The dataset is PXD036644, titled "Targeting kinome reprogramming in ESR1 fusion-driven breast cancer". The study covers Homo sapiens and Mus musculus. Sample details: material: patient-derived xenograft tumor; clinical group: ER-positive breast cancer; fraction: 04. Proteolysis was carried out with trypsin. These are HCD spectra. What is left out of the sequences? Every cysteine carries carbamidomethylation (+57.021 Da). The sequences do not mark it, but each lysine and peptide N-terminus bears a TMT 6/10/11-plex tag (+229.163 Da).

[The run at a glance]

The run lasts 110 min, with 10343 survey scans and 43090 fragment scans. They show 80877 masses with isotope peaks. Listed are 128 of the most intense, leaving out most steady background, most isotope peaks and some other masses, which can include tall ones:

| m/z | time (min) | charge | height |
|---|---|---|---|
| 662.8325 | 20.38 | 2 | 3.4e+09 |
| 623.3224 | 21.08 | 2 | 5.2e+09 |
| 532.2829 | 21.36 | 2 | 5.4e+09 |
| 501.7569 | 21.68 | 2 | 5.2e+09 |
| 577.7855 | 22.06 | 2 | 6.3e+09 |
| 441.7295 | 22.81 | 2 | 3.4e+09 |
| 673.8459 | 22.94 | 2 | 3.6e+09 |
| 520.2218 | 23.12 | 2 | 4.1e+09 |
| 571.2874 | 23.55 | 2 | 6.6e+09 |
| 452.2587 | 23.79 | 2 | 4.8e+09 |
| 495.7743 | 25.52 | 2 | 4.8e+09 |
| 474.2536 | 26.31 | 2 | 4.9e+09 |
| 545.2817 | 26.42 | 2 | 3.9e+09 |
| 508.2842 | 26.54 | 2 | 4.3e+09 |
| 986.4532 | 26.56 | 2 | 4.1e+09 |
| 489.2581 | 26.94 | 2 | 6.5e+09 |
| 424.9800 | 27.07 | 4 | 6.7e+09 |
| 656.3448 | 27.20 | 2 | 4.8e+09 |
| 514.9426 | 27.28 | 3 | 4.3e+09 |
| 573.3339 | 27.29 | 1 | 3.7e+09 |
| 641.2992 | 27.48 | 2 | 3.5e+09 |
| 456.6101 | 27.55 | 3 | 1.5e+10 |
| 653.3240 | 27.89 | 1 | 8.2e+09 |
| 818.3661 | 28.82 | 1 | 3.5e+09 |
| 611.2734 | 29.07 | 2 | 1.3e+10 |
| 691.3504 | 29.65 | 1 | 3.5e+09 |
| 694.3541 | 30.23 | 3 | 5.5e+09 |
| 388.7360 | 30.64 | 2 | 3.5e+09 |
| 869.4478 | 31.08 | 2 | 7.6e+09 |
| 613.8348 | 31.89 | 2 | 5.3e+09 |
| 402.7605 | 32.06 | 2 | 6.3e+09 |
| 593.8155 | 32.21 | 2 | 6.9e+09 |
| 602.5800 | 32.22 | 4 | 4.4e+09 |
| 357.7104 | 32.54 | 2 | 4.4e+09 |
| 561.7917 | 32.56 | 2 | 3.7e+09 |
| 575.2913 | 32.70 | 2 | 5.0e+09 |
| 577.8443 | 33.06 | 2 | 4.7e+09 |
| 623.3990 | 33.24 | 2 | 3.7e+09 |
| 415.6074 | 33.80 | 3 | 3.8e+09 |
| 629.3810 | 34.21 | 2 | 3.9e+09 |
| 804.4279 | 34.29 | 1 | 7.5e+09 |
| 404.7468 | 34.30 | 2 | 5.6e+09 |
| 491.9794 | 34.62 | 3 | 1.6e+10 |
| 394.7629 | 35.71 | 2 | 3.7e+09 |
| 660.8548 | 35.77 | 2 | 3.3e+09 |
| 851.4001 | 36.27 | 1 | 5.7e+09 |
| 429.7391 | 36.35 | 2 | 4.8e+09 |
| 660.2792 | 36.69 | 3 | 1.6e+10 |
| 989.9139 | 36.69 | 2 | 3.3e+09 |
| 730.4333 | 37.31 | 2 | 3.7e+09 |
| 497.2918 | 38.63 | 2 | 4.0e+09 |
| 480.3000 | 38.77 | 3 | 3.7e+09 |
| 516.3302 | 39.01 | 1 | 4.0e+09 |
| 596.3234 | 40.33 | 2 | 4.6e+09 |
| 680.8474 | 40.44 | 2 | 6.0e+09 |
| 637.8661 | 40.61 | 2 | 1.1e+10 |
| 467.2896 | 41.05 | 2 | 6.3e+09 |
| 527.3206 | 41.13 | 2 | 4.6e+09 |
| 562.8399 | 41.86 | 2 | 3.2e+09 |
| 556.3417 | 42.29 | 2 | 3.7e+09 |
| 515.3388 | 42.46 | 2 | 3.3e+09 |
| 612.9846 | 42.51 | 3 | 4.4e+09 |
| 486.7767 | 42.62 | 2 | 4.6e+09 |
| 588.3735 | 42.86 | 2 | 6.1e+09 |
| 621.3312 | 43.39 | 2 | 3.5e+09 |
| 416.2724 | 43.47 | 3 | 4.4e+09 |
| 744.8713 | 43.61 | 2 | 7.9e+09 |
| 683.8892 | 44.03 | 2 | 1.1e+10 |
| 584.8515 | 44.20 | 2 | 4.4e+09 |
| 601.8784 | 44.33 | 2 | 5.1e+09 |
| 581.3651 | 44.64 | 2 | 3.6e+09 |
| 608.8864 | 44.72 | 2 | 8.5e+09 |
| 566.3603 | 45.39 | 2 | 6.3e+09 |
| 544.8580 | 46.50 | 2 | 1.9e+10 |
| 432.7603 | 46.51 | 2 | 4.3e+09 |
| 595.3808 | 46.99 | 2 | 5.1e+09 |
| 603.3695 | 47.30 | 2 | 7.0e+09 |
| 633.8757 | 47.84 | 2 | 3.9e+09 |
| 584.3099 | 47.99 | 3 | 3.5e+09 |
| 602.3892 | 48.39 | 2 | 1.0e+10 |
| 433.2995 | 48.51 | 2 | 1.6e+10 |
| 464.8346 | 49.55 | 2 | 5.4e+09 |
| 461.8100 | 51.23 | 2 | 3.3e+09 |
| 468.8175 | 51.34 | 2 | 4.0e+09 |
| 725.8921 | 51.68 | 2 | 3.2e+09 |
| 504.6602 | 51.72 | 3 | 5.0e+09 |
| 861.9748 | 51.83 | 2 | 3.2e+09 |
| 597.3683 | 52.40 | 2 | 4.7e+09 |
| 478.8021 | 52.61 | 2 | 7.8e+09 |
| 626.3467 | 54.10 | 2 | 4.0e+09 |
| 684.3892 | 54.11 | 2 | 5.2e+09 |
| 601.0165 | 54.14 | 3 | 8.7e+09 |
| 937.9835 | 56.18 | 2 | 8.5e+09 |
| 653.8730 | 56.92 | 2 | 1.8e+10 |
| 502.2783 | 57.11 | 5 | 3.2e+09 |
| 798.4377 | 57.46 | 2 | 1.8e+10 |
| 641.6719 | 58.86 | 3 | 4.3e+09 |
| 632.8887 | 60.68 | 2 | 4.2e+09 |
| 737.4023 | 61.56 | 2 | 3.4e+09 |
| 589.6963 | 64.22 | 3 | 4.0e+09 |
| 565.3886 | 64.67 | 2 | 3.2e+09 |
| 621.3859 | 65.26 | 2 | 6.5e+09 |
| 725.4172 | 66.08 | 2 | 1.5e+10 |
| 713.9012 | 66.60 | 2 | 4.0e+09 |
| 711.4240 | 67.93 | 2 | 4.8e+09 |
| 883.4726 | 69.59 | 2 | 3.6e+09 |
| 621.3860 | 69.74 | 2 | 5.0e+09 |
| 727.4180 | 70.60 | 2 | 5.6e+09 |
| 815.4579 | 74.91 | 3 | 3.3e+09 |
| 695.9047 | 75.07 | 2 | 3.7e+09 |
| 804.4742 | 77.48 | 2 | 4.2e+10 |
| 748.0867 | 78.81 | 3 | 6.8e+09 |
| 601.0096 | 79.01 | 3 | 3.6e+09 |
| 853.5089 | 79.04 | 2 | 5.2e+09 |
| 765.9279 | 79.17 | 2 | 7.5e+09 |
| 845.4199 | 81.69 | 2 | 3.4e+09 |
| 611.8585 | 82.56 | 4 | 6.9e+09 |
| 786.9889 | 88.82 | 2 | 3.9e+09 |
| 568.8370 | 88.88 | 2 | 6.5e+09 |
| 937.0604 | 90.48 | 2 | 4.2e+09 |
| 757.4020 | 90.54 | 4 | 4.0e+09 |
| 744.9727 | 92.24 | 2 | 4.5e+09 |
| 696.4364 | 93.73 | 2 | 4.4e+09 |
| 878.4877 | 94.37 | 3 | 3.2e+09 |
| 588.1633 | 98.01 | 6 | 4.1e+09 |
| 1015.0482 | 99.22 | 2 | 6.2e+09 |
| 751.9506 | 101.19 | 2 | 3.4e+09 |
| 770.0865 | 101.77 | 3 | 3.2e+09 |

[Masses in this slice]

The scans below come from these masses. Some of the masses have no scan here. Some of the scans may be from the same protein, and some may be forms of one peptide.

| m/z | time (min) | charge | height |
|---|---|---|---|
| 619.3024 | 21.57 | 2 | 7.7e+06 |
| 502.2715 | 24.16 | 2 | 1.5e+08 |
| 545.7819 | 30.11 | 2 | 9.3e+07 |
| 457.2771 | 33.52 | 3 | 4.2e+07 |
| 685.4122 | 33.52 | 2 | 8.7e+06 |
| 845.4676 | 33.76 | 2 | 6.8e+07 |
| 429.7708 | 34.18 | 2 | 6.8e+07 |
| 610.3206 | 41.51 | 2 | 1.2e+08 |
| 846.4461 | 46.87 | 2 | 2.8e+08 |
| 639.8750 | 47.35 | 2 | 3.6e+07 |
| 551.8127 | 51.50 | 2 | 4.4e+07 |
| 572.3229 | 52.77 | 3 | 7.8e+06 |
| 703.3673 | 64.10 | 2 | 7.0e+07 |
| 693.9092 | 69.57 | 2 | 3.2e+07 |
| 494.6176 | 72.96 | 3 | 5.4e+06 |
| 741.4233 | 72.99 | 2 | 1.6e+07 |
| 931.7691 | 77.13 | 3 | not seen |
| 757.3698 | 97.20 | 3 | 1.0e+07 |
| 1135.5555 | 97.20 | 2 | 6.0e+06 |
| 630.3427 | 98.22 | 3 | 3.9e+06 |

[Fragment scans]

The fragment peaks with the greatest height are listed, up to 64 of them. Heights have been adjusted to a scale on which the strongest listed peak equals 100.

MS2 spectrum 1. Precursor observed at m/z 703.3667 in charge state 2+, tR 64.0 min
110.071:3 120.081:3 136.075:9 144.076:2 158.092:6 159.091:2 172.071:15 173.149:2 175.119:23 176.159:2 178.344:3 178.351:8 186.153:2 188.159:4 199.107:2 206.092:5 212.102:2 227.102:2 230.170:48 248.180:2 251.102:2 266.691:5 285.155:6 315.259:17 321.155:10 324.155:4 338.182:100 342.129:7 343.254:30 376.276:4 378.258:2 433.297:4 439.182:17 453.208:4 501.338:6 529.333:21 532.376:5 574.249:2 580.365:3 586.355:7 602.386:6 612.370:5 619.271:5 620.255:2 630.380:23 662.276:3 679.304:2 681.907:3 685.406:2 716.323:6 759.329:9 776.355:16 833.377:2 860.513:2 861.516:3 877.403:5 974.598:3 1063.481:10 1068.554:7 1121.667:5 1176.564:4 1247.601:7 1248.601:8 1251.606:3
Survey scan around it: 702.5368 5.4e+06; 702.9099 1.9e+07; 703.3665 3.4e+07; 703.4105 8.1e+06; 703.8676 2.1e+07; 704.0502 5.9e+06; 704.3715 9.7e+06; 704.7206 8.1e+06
Proposed sequence: LWTPPEDYR
Confidence: very strong, 99%
Alternatives: -
Protein: Large ribosomal subunit protein uL13m (MRPL13, Q9BYD1, Homo sapiens)
Explained peaks: 175.119 y1; 338.182 y2; 453.208 y3; 679.304 y5; 776.355 y6; 877.403 y7; 1063.481 y8; 343.254 b1; 529.333 b2; 630.380 b3; 1068.554 b7; 158.092 y1-NH3; 321.155 y2-NH3; 662.276 y5-NH3; 759.329 y6-NH3; 612.370 b3-H2O; 315.259 a1; 501.338 a2; 602.386 a3; 199.107 TP internal; 227.102 PE internal; 324.155 PPE internal; 342.129 PED internal; 439.182 PPED internal; 136.075 immonium Y; 159.091 immonium W; 230.170 cleaved tag

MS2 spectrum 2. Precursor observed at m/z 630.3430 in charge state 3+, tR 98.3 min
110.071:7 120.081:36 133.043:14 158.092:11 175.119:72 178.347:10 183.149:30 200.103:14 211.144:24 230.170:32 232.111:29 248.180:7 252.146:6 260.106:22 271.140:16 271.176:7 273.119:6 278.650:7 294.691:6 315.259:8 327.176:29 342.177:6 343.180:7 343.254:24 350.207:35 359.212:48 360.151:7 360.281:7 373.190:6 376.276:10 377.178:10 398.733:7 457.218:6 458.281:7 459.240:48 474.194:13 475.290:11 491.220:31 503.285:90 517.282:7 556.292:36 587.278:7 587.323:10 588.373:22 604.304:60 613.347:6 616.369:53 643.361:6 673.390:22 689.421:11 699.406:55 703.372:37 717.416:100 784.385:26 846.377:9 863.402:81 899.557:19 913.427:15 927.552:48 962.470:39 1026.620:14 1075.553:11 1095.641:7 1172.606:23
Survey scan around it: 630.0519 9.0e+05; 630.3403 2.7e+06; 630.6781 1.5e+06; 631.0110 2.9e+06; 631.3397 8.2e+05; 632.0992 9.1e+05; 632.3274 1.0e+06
Proposed sequence: LCITPLVCVLNSDR
Confidence: very strong, 99%
Alternatives: -
Protein: Schlafen family member 5 (SLFN5, Q08AF3, Homo sapiens)
Explained peaks: 175.119 y1; 377.178 y3; 491.220 y4; 604.304 y5; 703.372 y6; 863.402 y7; 962.470 y8; 1075.553 y9; 1172.606 y10; 343.254 b1; 503.285 b2; 616.369 b3; 717.416 b4; 927.552 b6; 1026.620 b7; 158.092 y1-NH3; 273.119 y2-NH3; 360.151 y3-NH3; 474.194 y4-NH3; 587.278 y5-NH3; 343.180 y6-H2O^2+; 846.377 y7-NH3; 699.406 b4-H2O; 315.259 a1; 475.290 a2; 588.373 a3; 689.421 a4; 899.557 a6; 183.149 PL-CO internal; 211.144 PL internal; 232.111 VC-CO internal; 260.106 VC internal; 373.190 LVC internal; 133.043 immonium C(cam); 230.170 cleaved tag

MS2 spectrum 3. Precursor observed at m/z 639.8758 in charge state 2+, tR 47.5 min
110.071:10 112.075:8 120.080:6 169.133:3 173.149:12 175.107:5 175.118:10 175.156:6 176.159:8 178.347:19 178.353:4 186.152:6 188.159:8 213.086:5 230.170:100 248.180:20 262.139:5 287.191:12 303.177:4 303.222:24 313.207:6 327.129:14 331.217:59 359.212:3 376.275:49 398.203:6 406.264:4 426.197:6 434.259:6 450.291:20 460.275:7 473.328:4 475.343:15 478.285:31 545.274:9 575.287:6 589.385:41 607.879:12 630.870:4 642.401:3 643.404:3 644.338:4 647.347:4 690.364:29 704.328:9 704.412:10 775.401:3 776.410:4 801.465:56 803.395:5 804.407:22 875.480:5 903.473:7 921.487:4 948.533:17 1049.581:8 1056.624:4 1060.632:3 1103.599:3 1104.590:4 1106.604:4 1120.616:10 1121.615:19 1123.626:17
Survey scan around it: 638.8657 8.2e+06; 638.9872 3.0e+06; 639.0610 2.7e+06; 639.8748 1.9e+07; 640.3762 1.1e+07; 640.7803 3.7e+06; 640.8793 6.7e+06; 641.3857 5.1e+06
Proposed sequence: TFPDNVK
Confidence: very strong, 99%
Alternatives: -
Protein: Growth hormone-regulated TBC protein 1 (GRTP1, Q5TC63, Homo sapiens)
Explained peaks: 376.275 y1; 475.343 y2; 589.385 y3; 704.412 y4; 801.465 y5; 948.533 y6; 331.217 b1; 478.285 b2; 690.364 b4; 804.407 b5; 903.473 b6; 460.275 b2-H2O; 303.222 a1; 450.291 a2; 776.410 a5; 875.480 a6; 630.870 precursor-H2O^2+; 213.086 PD internal; 327.129 PDN internal; 426.197 PDNV internal; 120.080 immonium F; 230.170 cleaved tag

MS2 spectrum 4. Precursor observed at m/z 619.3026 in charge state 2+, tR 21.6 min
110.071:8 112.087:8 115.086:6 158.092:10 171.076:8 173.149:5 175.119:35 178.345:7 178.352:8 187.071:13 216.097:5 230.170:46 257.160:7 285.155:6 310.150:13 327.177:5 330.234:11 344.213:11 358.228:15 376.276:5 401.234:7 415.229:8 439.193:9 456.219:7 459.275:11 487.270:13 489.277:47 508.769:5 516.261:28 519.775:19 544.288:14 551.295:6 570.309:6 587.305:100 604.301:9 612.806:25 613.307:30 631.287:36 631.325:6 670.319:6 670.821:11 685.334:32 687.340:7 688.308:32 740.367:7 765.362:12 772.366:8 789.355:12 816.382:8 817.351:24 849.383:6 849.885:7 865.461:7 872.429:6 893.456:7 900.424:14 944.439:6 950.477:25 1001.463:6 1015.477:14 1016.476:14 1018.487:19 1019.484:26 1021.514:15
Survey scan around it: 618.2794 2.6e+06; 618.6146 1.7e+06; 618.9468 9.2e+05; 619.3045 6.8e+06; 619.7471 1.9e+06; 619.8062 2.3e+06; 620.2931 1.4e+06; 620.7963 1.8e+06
Proposed sequence: QEM(ox)DSQVR
Confidence: very strong, 99%
Alternatives: -
Protein: Huntingtin-interacting protein 1 (HIP1, O00291, Homo sapiens)
Explained peaks: 175.119 y1; 489.277 y4; 604.301 y5; 358.228 b1; 487.270 b2; 158.092 y1-NH3; 257.160 y2-NH3; 687.340 y6-CH4SO; 816.382 y7-CH4SO; 570.309 b3-CH4SO; 685.334 b4-CH4SO; 772.366 b5-CH4SO; 900.424 b6-CH4SO; 330.234 a1; 459.275 a2; 587.305 precursor-CH4SO^2+; 112.087 immonium R-NH3; 230.170 cleaved tag

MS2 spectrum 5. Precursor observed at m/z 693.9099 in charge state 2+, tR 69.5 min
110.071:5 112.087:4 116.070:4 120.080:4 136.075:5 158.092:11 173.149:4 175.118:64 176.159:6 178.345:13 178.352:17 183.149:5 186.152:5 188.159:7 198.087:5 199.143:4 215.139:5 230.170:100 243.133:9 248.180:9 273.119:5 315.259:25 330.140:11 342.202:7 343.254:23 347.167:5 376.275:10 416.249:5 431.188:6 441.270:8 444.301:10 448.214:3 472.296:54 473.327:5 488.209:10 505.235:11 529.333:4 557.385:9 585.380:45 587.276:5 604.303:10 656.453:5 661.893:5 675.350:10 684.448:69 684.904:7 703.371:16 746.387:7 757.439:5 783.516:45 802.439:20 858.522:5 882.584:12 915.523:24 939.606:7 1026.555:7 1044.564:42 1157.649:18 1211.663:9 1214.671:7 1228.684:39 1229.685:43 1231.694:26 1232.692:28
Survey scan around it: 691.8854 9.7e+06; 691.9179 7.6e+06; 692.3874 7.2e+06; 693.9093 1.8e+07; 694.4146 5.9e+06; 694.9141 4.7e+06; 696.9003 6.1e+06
Proposed sequence: IEIVVVGTGDR
Confidence: very strong, 99%
Alternatives: -
Protein: NADH dehydrogenase [ubiquinone] 1 alpha subcomplex assembly factor 3 (NDUFAF3, Q9BU61, Homo sapiens)
Explained peaks: 175.118 y1; 347.167 y3; 448.214 y4; 505.235 y5; 604.303 y6; 703.371 y7; 802.439 y8; 915.523 y9; 1044.564 y10; 343.254 b1; 472.296 b2; 585.380 b3; 684.448 b4; 783.516 b5; 882.584 b6; 939.606 b7; 158.092 y1-NH3; 273.119 y2-NH3; 330.140 y3-NH3; 431.188 y4-NH3; 488.209 y5-NH3; 587.276 y6-NH3; 1026.555 y10-H2O; 315.259 a1; 444.301 a2; 557.385 a3; 656.453 a4; 684.904 precursor-H2O^2+; 199.143 VV internal; 215.139 EI-CO internal; 243.133 EI internal; 342.202 EIV internal; 441.270 EIVV internal; 112.087 immonium R-NH3; 230.170 cleaved tag

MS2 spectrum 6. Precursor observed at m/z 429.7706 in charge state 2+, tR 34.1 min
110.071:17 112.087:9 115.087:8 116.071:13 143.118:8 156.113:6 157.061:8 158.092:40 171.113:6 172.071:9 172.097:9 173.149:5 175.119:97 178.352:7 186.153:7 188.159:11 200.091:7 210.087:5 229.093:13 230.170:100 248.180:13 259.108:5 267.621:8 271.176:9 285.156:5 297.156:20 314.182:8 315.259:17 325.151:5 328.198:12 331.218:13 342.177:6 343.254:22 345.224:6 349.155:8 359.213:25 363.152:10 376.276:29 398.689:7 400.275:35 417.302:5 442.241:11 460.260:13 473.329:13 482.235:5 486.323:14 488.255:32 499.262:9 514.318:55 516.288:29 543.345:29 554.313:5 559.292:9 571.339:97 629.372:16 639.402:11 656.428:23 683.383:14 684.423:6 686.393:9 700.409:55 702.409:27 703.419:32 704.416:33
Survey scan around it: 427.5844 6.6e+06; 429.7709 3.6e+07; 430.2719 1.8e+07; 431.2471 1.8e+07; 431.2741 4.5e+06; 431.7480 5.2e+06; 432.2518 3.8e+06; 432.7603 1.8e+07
Proposed sequence: LGGGGLR
Confidence: strong, 85%
Alternatives: -
Protein: RNA-binding protein MEX3A (MEX3A, A1L020, Homo sapiens)
Explained peaks: 175.119 y1; 345.224 y3; 516.288 y6; 343.254 b1; 400.275 b2; 514.318 b4; 571.339 b5; 684.423 b6; 158.092 y1-NH3; 271.176 y2-NH3; 328.198 y3-NH3; 442.241 y5-NH3; 499.262 y6-NH3; 315.259 a1; 486.323 a4; 543.345 a5; 656.428 a6; 172.071 GGG internal; 229.093 GGGG internal; 285.156 GGGL internal; 112.087 immonium R-NH3; 230.170 cleaved tag

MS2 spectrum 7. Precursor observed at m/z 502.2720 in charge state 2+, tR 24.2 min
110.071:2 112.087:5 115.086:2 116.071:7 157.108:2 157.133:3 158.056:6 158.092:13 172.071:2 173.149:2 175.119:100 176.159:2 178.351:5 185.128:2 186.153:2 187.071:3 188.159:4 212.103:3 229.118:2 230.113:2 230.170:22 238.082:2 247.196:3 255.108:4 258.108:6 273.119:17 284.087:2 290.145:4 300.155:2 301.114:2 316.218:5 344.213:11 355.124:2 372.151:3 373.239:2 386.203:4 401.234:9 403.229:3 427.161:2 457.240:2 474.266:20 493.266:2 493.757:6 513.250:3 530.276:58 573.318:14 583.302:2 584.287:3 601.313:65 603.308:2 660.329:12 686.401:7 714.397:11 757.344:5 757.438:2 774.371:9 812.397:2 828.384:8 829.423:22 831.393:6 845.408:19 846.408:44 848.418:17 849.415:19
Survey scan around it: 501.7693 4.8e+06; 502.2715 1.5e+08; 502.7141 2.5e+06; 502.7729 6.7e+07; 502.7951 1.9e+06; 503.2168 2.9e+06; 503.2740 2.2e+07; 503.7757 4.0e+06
Proposed sequence: NGEAIDR
Confidence: very strong, 99%
Alternatives: -
Protein: Cullin-4B (CUL4B, Q13620, Homo sapiens)
Explained peaks: 175.119 y1; 290.145 y2; 403.229 y3; 474.266 y4; 603.308 y5; 660.329 y6; 344.213 b1; 401.234 b2; 530.276 b3; 601.313 b4; 714.397 b5; 829.423 b6; 157.108 y1-H2O; 158.092 y1-NH3; 273.119 y2-NH3; 386.203 y3-NH3; 457.240 y4-NH3; 513.250 b3-NH3; 583.302 b4-H2O; 584.287 b4-NH3; 812.397 b6-NH3; 316.218 a1; 373.239 a2; 573.318 a4; 686.401 a5; 493.266 precursor-H2O^2+; 493.757 precursor-NH3^2+; 157.133 AI-CO internal; 185.128 AI internal; 187.071 GE internal; 229.118 ID internal; 258.108 GEA internal; 300.155 AID internal; 112.087 immonium R-NH3; 230.170 cleaved tag

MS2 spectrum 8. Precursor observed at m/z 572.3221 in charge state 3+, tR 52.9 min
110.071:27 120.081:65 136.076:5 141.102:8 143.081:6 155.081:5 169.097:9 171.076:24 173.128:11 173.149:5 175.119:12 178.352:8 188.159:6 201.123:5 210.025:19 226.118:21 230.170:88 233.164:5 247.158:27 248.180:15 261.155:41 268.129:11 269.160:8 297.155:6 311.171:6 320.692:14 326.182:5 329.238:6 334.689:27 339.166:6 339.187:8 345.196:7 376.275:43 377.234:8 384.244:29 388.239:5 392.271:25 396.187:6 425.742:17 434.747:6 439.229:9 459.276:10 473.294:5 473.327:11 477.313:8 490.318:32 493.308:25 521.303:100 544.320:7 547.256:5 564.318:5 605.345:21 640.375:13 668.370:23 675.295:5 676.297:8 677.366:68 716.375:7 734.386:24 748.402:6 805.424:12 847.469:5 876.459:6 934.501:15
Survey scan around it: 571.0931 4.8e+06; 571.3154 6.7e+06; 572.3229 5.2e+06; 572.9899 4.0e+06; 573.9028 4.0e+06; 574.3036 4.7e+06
Proposed sequence: PGHFISIEDNK
Confidence: very strong, 99%
Alternatives: -
Protein: Mitochondrial tRNA-specific 2-thiouridylase 1 (TRMU, O75648, Homo sapiens)
Explained peaks: 376.275 y1; 490.318 y2; 605.345 y3; 734.386 y4; 847.469 y5; 934.501 y6; 384.244 b2; 521.303 b3; 261.155 b3^2+; 668.370 b4; 334.689 b4^2+; 434.747 b6^2+; 473.294 y2-NH3; 716.375 y4-H2O; 425.742 b6-H2O^2+; 493.308 a3; 640.375 a4; 173.128 IS-CO internal; 201.123 IS internal; 110.071 immonium H; 120.081 immonium F; 230.170 cleaved tag

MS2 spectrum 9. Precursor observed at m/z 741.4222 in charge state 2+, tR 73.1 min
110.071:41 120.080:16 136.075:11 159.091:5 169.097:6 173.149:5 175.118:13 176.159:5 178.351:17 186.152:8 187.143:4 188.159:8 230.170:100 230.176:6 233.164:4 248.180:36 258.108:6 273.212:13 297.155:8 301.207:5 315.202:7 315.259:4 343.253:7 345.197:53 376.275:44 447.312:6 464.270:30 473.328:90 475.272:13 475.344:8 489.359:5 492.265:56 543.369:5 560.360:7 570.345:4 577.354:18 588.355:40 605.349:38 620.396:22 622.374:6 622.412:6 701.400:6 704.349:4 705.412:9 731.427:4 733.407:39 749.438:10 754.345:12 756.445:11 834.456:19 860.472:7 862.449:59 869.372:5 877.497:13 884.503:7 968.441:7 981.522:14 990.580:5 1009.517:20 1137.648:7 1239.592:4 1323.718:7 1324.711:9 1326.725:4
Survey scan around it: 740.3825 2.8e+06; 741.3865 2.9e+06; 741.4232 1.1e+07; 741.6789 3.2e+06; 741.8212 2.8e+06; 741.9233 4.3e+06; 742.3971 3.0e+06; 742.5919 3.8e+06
Proposed sequence: DFIQEFPK
Confidence: very strong, 99%
Alternatives: -
Protein: Cytosolic Fe-S cluster assembly factor NUBP2 (Nubp2, Q9R061, Mus musculus)
Explained peaks: 376.275 y1; 473.328 y2; 620.396 y3; 749.438 y4; 877.497 y5; 990.580 y6; 1137.648 y7; 345.197 b1; 492.265 b2; 605.349 b3; 733.407 b4; 862.449 b5; 1009.517 b6; 731.427 y4-H2O; 860.472 y5-NH3; 464.270 a2; 577.354 a3; 705.412 a4; 834.456 a5; 981.522 a6; 258.108 QE internal; 120.080 immonium F; 230.170 cleaved tag

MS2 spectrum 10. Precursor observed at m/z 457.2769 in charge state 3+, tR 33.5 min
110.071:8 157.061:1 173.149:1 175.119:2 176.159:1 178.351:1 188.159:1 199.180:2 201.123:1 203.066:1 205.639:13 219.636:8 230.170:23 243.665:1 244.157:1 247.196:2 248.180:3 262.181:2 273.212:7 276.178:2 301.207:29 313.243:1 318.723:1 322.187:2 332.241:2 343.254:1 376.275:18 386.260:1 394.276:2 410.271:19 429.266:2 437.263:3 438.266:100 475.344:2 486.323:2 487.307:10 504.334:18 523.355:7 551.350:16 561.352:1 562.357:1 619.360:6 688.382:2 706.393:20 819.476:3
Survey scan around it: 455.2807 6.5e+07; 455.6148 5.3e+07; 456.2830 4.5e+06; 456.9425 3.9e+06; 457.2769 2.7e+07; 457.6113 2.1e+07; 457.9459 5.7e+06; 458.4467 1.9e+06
Proposed sequence: AHIISDQK
Confidence: very strong, 99%
Alternatives: -
Protein: Cullin-4B (CUL4B, Q13620, Homo sapiens)
Explained peaks: 376.275 y1; 504.334 y2; 619.360 y3; 706.393 y4; 819.476 y5; 301.207 b1; 438.266 b2; 219.636 b2^2+; 551.350 b3; 276.178 b3^2+; 486.323 y2-H2O; 487.307 y2-NH3; 244.157 y2-NH3^2+; 688.382 y4-H2O; 273.212 a1; 410.271 a2; 523.355 a3; 201.123 IS internal; 203.066 SD internal; 110.071 immonium H; 230.170 cleaved tag

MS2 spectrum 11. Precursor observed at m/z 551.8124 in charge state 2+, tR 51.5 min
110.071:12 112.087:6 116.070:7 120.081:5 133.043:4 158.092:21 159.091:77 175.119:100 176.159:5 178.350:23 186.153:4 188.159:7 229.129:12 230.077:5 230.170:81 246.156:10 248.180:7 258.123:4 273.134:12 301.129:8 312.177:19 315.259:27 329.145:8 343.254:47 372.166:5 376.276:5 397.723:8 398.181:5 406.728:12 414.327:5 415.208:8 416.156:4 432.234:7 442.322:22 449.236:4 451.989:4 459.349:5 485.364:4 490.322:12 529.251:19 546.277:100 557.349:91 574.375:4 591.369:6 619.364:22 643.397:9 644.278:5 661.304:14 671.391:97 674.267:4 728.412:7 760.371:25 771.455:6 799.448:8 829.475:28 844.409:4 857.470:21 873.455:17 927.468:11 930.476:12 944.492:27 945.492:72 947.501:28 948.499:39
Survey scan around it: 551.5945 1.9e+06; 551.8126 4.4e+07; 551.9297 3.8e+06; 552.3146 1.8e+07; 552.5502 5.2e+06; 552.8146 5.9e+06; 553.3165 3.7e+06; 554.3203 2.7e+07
Proposed sequence: LVDNWAR
Confidence: very strong, 99%
Alternatives: -
Protein: Serine/threonine-protein kinase WNK1 (WNK1, Q9H4A3, Homo sapiens)
Explained peaks: 175.119 y1; 246.156 y2; 432.234 y3; 546.277 y4; 661.304 y5; 760.371 y6; 343.254 b1; 442.322 b2; 557.349 b3; 671.391 b4; 857.470 b5; 158.092 y1-NH3; 229.129 y2-NH3; 415.208 y3-NH3; 529.251 y4-NH3; 644.278 y5-NH3; 315.259 a1; 414.327 a2; 643.397 a4; 829.475 a5; 230.077 DN internal; 258.123 WA internal; 273.134 NW-CO internal; 301.129 NW internal; 329.145 VDN internal; 372.166 NWA internal; 416.156 DNW internal; 112.087 immonium R-NH3; 159.091 immonium W; 230.170 cleaved tag

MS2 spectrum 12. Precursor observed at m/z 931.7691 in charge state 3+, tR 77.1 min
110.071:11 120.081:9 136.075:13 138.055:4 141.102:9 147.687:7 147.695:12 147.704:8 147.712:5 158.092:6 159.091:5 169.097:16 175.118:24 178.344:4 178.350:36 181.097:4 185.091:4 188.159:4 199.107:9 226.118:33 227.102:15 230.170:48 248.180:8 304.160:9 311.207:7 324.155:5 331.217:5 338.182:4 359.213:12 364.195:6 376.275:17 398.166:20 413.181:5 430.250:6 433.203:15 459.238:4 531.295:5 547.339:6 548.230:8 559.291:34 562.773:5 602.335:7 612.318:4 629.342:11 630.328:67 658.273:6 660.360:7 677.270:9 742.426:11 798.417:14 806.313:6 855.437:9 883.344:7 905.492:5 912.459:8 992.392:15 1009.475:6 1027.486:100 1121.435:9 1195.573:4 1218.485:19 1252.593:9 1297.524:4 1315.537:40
Proposed sequence: EAEAPAGGDPAGLLPPEWEEDEER
Confidence: very strong, 99%
Alternatives: -
Protein: Charged multivesicular body protein 7 (CHMP7, Q8WUX9, Homo sapiens)
Explained peaks: 175.118 y1; 304.160 y2; 433.203 y3; 548.230 y4; 677.270 y5; 806.313 y6; 992.392 y7; 1121.435 y8; 1218.485 y9; 1315.537 y10; 658.273 y10^2+; 359.213 b1; 430.250 b2; 559.291 b3; 630.328 b4; 798.417 b6; 855.437 b7; 912.459 b8; 1027.486 b9; 1195.573 b11; 1252.593 b12; 158.092 y1-NH3; 1297.524 y10-H2O; 612.318 b4-H2O; 1009.475 b9-H2O; 331.217 a1; 531.295 a3; 602.335 a4; 141.102 AP-CO internal; 169.097 AP internal; 199.107 PE-CO internal; 226.118 PAG internal; 227.102 PE internal; 324.155 PPE internal; 398.166 PAGGD internal; 413.181 PEW internal; 159.091 immonium W; 230.170 cleaved tag

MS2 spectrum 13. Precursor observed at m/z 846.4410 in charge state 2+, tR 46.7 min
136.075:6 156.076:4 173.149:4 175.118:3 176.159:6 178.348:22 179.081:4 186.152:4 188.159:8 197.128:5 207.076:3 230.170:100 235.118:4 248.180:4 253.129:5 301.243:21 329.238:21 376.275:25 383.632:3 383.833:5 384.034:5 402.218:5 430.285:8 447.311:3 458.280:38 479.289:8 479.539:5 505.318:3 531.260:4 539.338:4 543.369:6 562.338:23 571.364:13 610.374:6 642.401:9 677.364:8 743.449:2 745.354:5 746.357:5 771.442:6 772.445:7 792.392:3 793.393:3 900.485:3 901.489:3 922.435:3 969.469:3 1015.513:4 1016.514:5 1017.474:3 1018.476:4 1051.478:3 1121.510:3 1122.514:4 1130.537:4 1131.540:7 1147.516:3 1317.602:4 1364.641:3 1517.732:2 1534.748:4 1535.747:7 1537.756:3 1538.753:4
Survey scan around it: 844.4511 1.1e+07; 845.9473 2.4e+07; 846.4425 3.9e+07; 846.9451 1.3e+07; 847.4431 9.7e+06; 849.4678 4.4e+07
Proposed sequence: VELAEEDDGEK
Confidence: very strong, 99%
Alternatives: -
Protein: Serine/threonine-protein kinase WNK1 (WNK1, Q9H4A3, Homo sapiens) (or a close relative)
Explained peaks: 376.275 y1; 505.318 y2; 562.338 y3; 677.364 y4; 792.392 y5; 1121.510 y8; 329.238 b1; 458.280 b2; 571.364 b3; 642.401 b4; 771.442 b5; 900.485 b6; 1015.513 b7; 1130.537 b8; 301.243 a1; 430.285 a2; 543.369 a3; 743.449 a5; 230.170 cleaved tag; 901.489 b6 iso1; 1016.514 b7 iso1; 1122.514 y8 iso1

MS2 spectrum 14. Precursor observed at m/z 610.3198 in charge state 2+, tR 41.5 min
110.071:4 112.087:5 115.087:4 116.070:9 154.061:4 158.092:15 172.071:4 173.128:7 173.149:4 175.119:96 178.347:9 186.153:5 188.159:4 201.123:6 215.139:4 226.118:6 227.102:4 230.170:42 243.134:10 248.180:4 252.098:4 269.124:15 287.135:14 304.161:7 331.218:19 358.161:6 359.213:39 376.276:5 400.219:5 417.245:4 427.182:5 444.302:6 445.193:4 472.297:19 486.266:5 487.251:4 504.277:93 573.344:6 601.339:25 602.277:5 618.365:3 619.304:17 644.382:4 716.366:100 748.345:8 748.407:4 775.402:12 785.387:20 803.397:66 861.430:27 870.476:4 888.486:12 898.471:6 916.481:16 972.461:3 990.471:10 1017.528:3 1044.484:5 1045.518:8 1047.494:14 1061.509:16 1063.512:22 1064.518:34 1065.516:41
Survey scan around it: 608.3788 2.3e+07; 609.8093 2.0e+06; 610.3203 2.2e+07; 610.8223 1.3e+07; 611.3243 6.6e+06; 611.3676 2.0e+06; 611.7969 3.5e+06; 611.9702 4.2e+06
Proposed sequence: ELEDSLER
Confidence: very strong, 99%
Alternatives: -
Protein: Huntingtin-interacting protein 1 (HIP1, O00291, Homo sapiens)
Explained peaks: 175.119 y1; 304.161 y2; 417.245 y3; 504.277 y4; 619.304 y5; 748.345 y6; 861.430 y7; 359.213 b1; 472.297 b2; 601.339 b3; 716.366 b4; 803.397 b5; 916.481 b6; 1045.518 b7; 158.092 y1-NH3; 287.135 y2-NH3; 400.219 y3-NH3; 486.266 y4-H2O; 487.251 y4-NH3; 602.277 y5-NH3; 785.387 b5-H2O; 898.471 b6-H2O; 331.218 a1; 444.302 a2; 573.344 a3; 775.402 a5; 888.486 a6; 1017.528 a7; 173.128 SL-CO internal; 201.123 SL internal; 215.139 LE-CO internal; 243.134 LE internal; 358.161 LED internal; 445.193 LEDS internal; 112.087 immonium R-NH3; 230.170 cleaved tag

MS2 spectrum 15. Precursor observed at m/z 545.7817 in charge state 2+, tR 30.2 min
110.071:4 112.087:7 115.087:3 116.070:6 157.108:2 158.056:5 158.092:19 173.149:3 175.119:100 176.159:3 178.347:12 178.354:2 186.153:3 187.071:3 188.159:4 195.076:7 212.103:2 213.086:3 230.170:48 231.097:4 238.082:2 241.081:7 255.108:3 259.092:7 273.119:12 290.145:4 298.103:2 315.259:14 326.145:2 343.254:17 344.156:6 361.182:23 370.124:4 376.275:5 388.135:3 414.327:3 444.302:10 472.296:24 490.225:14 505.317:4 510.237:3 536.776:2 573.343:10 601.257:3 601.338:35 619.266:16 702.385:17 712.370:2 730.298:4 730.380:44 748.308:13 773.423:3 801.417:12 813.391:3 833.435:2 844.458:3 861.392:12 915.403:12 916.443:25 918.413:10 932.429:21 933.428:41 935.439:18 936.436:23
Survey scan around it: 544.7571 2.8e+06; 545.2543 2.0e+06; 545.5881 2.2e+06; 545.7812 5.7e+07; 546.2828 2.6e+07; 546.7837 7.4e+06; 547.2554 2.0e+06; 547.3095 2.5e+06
Proposed sequence: LEEEADR
Confidence: very strong, 99%
Alternatives: -
Protein: Cullin-4B (CUL4B, Q13620, Homo sapiens) (or a close relative)
Explained peaks: 175.119 y1; 290.145 y2; 361.182 y3; 490.225 y4; 619.266 y5; 748.308 y6; 343.254 b1; 472.296 b2; 601.338 b3; 730.380 b4; 801.417 b5; 916.443 b6; 157.108 y1-H2O; 158.092 y1-NH3; 273.119 y2-NH3; 344.156 y3-NH3; 601.257 y5-H2O; 730.298 y6-H2O; 712.370 b4-H2O; 315.259 a1; 444.302 a2; 573.343 a3; 702.385 a4; 773.423 a5; 536.776 precursor-H2O^2+; 187.071 AD internal; 231.097 EE-CO internal; 241.081 EE-H2O internal; 259.092 EE internal; 370.124 EEE-H2O internal; 388.135 EEE internal; 112.087 immonium R-NH3; 230.170 cleaved tag

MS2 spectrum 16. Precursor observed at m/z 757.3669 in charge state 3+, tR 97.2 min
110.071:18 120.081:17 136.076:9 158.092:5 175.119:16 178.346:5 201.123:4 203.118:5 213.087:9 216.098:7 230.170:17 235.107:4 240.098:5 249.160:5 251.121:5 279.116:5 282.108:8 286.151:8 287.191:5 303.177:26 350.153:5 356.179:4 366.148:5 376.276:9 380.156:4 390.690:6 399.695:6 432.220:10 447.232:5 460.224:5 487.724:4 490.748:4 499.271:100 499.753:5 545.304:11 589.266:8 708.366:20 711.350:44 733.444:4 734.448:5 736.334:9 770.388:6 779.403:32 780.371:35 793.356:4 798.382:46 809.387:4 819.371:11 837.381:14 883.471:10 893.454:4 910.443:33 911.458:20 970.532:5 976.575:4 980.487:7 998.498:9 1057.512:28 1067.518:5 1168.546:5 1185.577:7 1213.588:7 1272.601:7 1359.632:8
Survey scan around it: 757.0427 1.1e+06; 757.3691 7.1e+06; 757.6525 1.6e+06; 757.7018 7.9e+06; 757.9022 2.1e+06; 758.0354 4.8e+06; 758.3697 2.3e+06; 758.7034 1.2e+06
Proposed sequence: GPDPDSLSSQFMAYIEQR
Confidence: very strong, 99%
Alternatives: -
Protein: DISP complex protein LRCH3 (LRCH3, Q96II8, Homo sapiens)
Explained peaks: 175.119 y1; 303.177 y2; 432.220 y3; 545.304 y4; 708.366 y5; 779.403 y6; 910.443 y7; 1057.512 y8; 1185.577 y9; 1272.601 y10; 1359.632 y11; 780.371 y13^2+; 287.191 b1; 499.271 b3; 711.350 b5; 798.382 b6; 911.458 b7; 998.498 b8; 1213.588 b10; 158.092 y1-NH3; 286.151 y2-NH3; 1168.546 y9-NH3; 893.454 b7-H2O; 980.487 b8-H2O; 1067.518 b9-H2O; 770.388 a6; 883.471 a7; 201.123 SL internal; 213.087 PD internal; 216.098 SQ internal; 235.107 AY internal; 251.121 FM-CO internal; 279.116 FM internal; 350.153 FMA internal; 366.148 MAY internal; 120.081 immonium F; 136.076 immonium Y; 230.170 cleaved tag

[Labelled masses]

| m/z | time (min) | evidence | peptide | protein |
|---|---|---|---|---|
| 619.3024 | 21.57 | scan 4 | QEM(ox)DSQVR | HIP1 |
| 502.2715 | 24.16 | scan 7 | NGEAIDR | CUL4B |
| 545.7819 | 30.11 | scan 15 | LEEEADR | CUL4B (or a close relative) |
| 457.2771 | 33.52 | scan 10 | AHIISDQK | CUL4B |
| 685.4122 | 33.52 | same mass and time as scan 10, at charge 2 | AHIISDQK | CUL4B |
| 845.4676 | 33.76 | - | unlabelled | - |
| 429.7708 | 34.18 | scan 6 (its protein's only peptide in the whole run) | LGGGGLR | MEX3A (rests on one peptide) |
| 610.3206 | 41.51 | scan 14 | ELEDSLER | HIP1 |
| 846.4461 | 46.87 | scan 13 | VELAEEDDGEK | WNK1 (or a close relative) |
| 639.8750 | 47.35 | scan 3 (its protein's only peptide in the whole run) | TFPDNVK | GRTP1 (rests on one peptide) |
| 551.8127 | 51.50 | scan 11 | LVDNWAR | WNK1 |
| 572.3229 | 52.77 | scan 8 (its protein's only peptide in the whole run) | PGHFISIEDNK | TRMU (rests on one peptide) |
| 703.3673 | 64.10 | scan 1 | LWTPPEDYR | MRPL13 |
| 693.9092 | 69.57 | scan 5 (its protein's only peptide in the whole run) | IEIVVVGTGDR | NDUFAF3 (rests on one peptide) |
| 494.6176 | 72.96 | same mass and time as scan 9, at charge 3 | DFIQEFPK | Nubp2 |
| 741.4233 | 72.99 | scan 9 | DFIQEFPK | Nubp2 |
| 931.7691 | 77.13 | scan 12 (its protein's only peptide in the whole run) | EAEAPAGGDPAGLLPPEWEEDEER | CHMP7 (rests on one peptide) |
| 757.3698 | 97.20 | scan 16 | GPDPDSLSSQFMAYIEQR | LRCH3 |
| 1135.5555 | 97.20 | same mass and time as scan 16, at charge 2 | GPDPDSLSSQFMAYIEQR | LRCH3 |
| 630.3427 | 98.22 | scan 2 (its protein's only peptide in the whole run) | LCITPLVCVLNSDR | SLFN5 (rests on one peptide) |

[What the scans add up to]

- Scans 4 and 14: 2 peptides of Huntingtin-interacting protein 1 (HIP1, O00291, Homo sapiens). These scans cover residues 512-519 and 979-986 of its 1037 residues.
- Scans 7, 10 and 15: 3 peptides of Cullin-4B (CUL4B, Q13620, Homo sapiens). These scans cover residues 334-341, 359-365 and 421-427 of its 913 residues. 1 of the peptides could also come from a close relative.
- Scans 11 and 13: 2 peptides of Serine/threonine-protein kinase WNK1 (WNK1, Q9H4A3, Homo sapiens). These scans cover residues 487-497 and 2253-2259 of its 2382 residues. 1 of the peptides could also come from a close relative.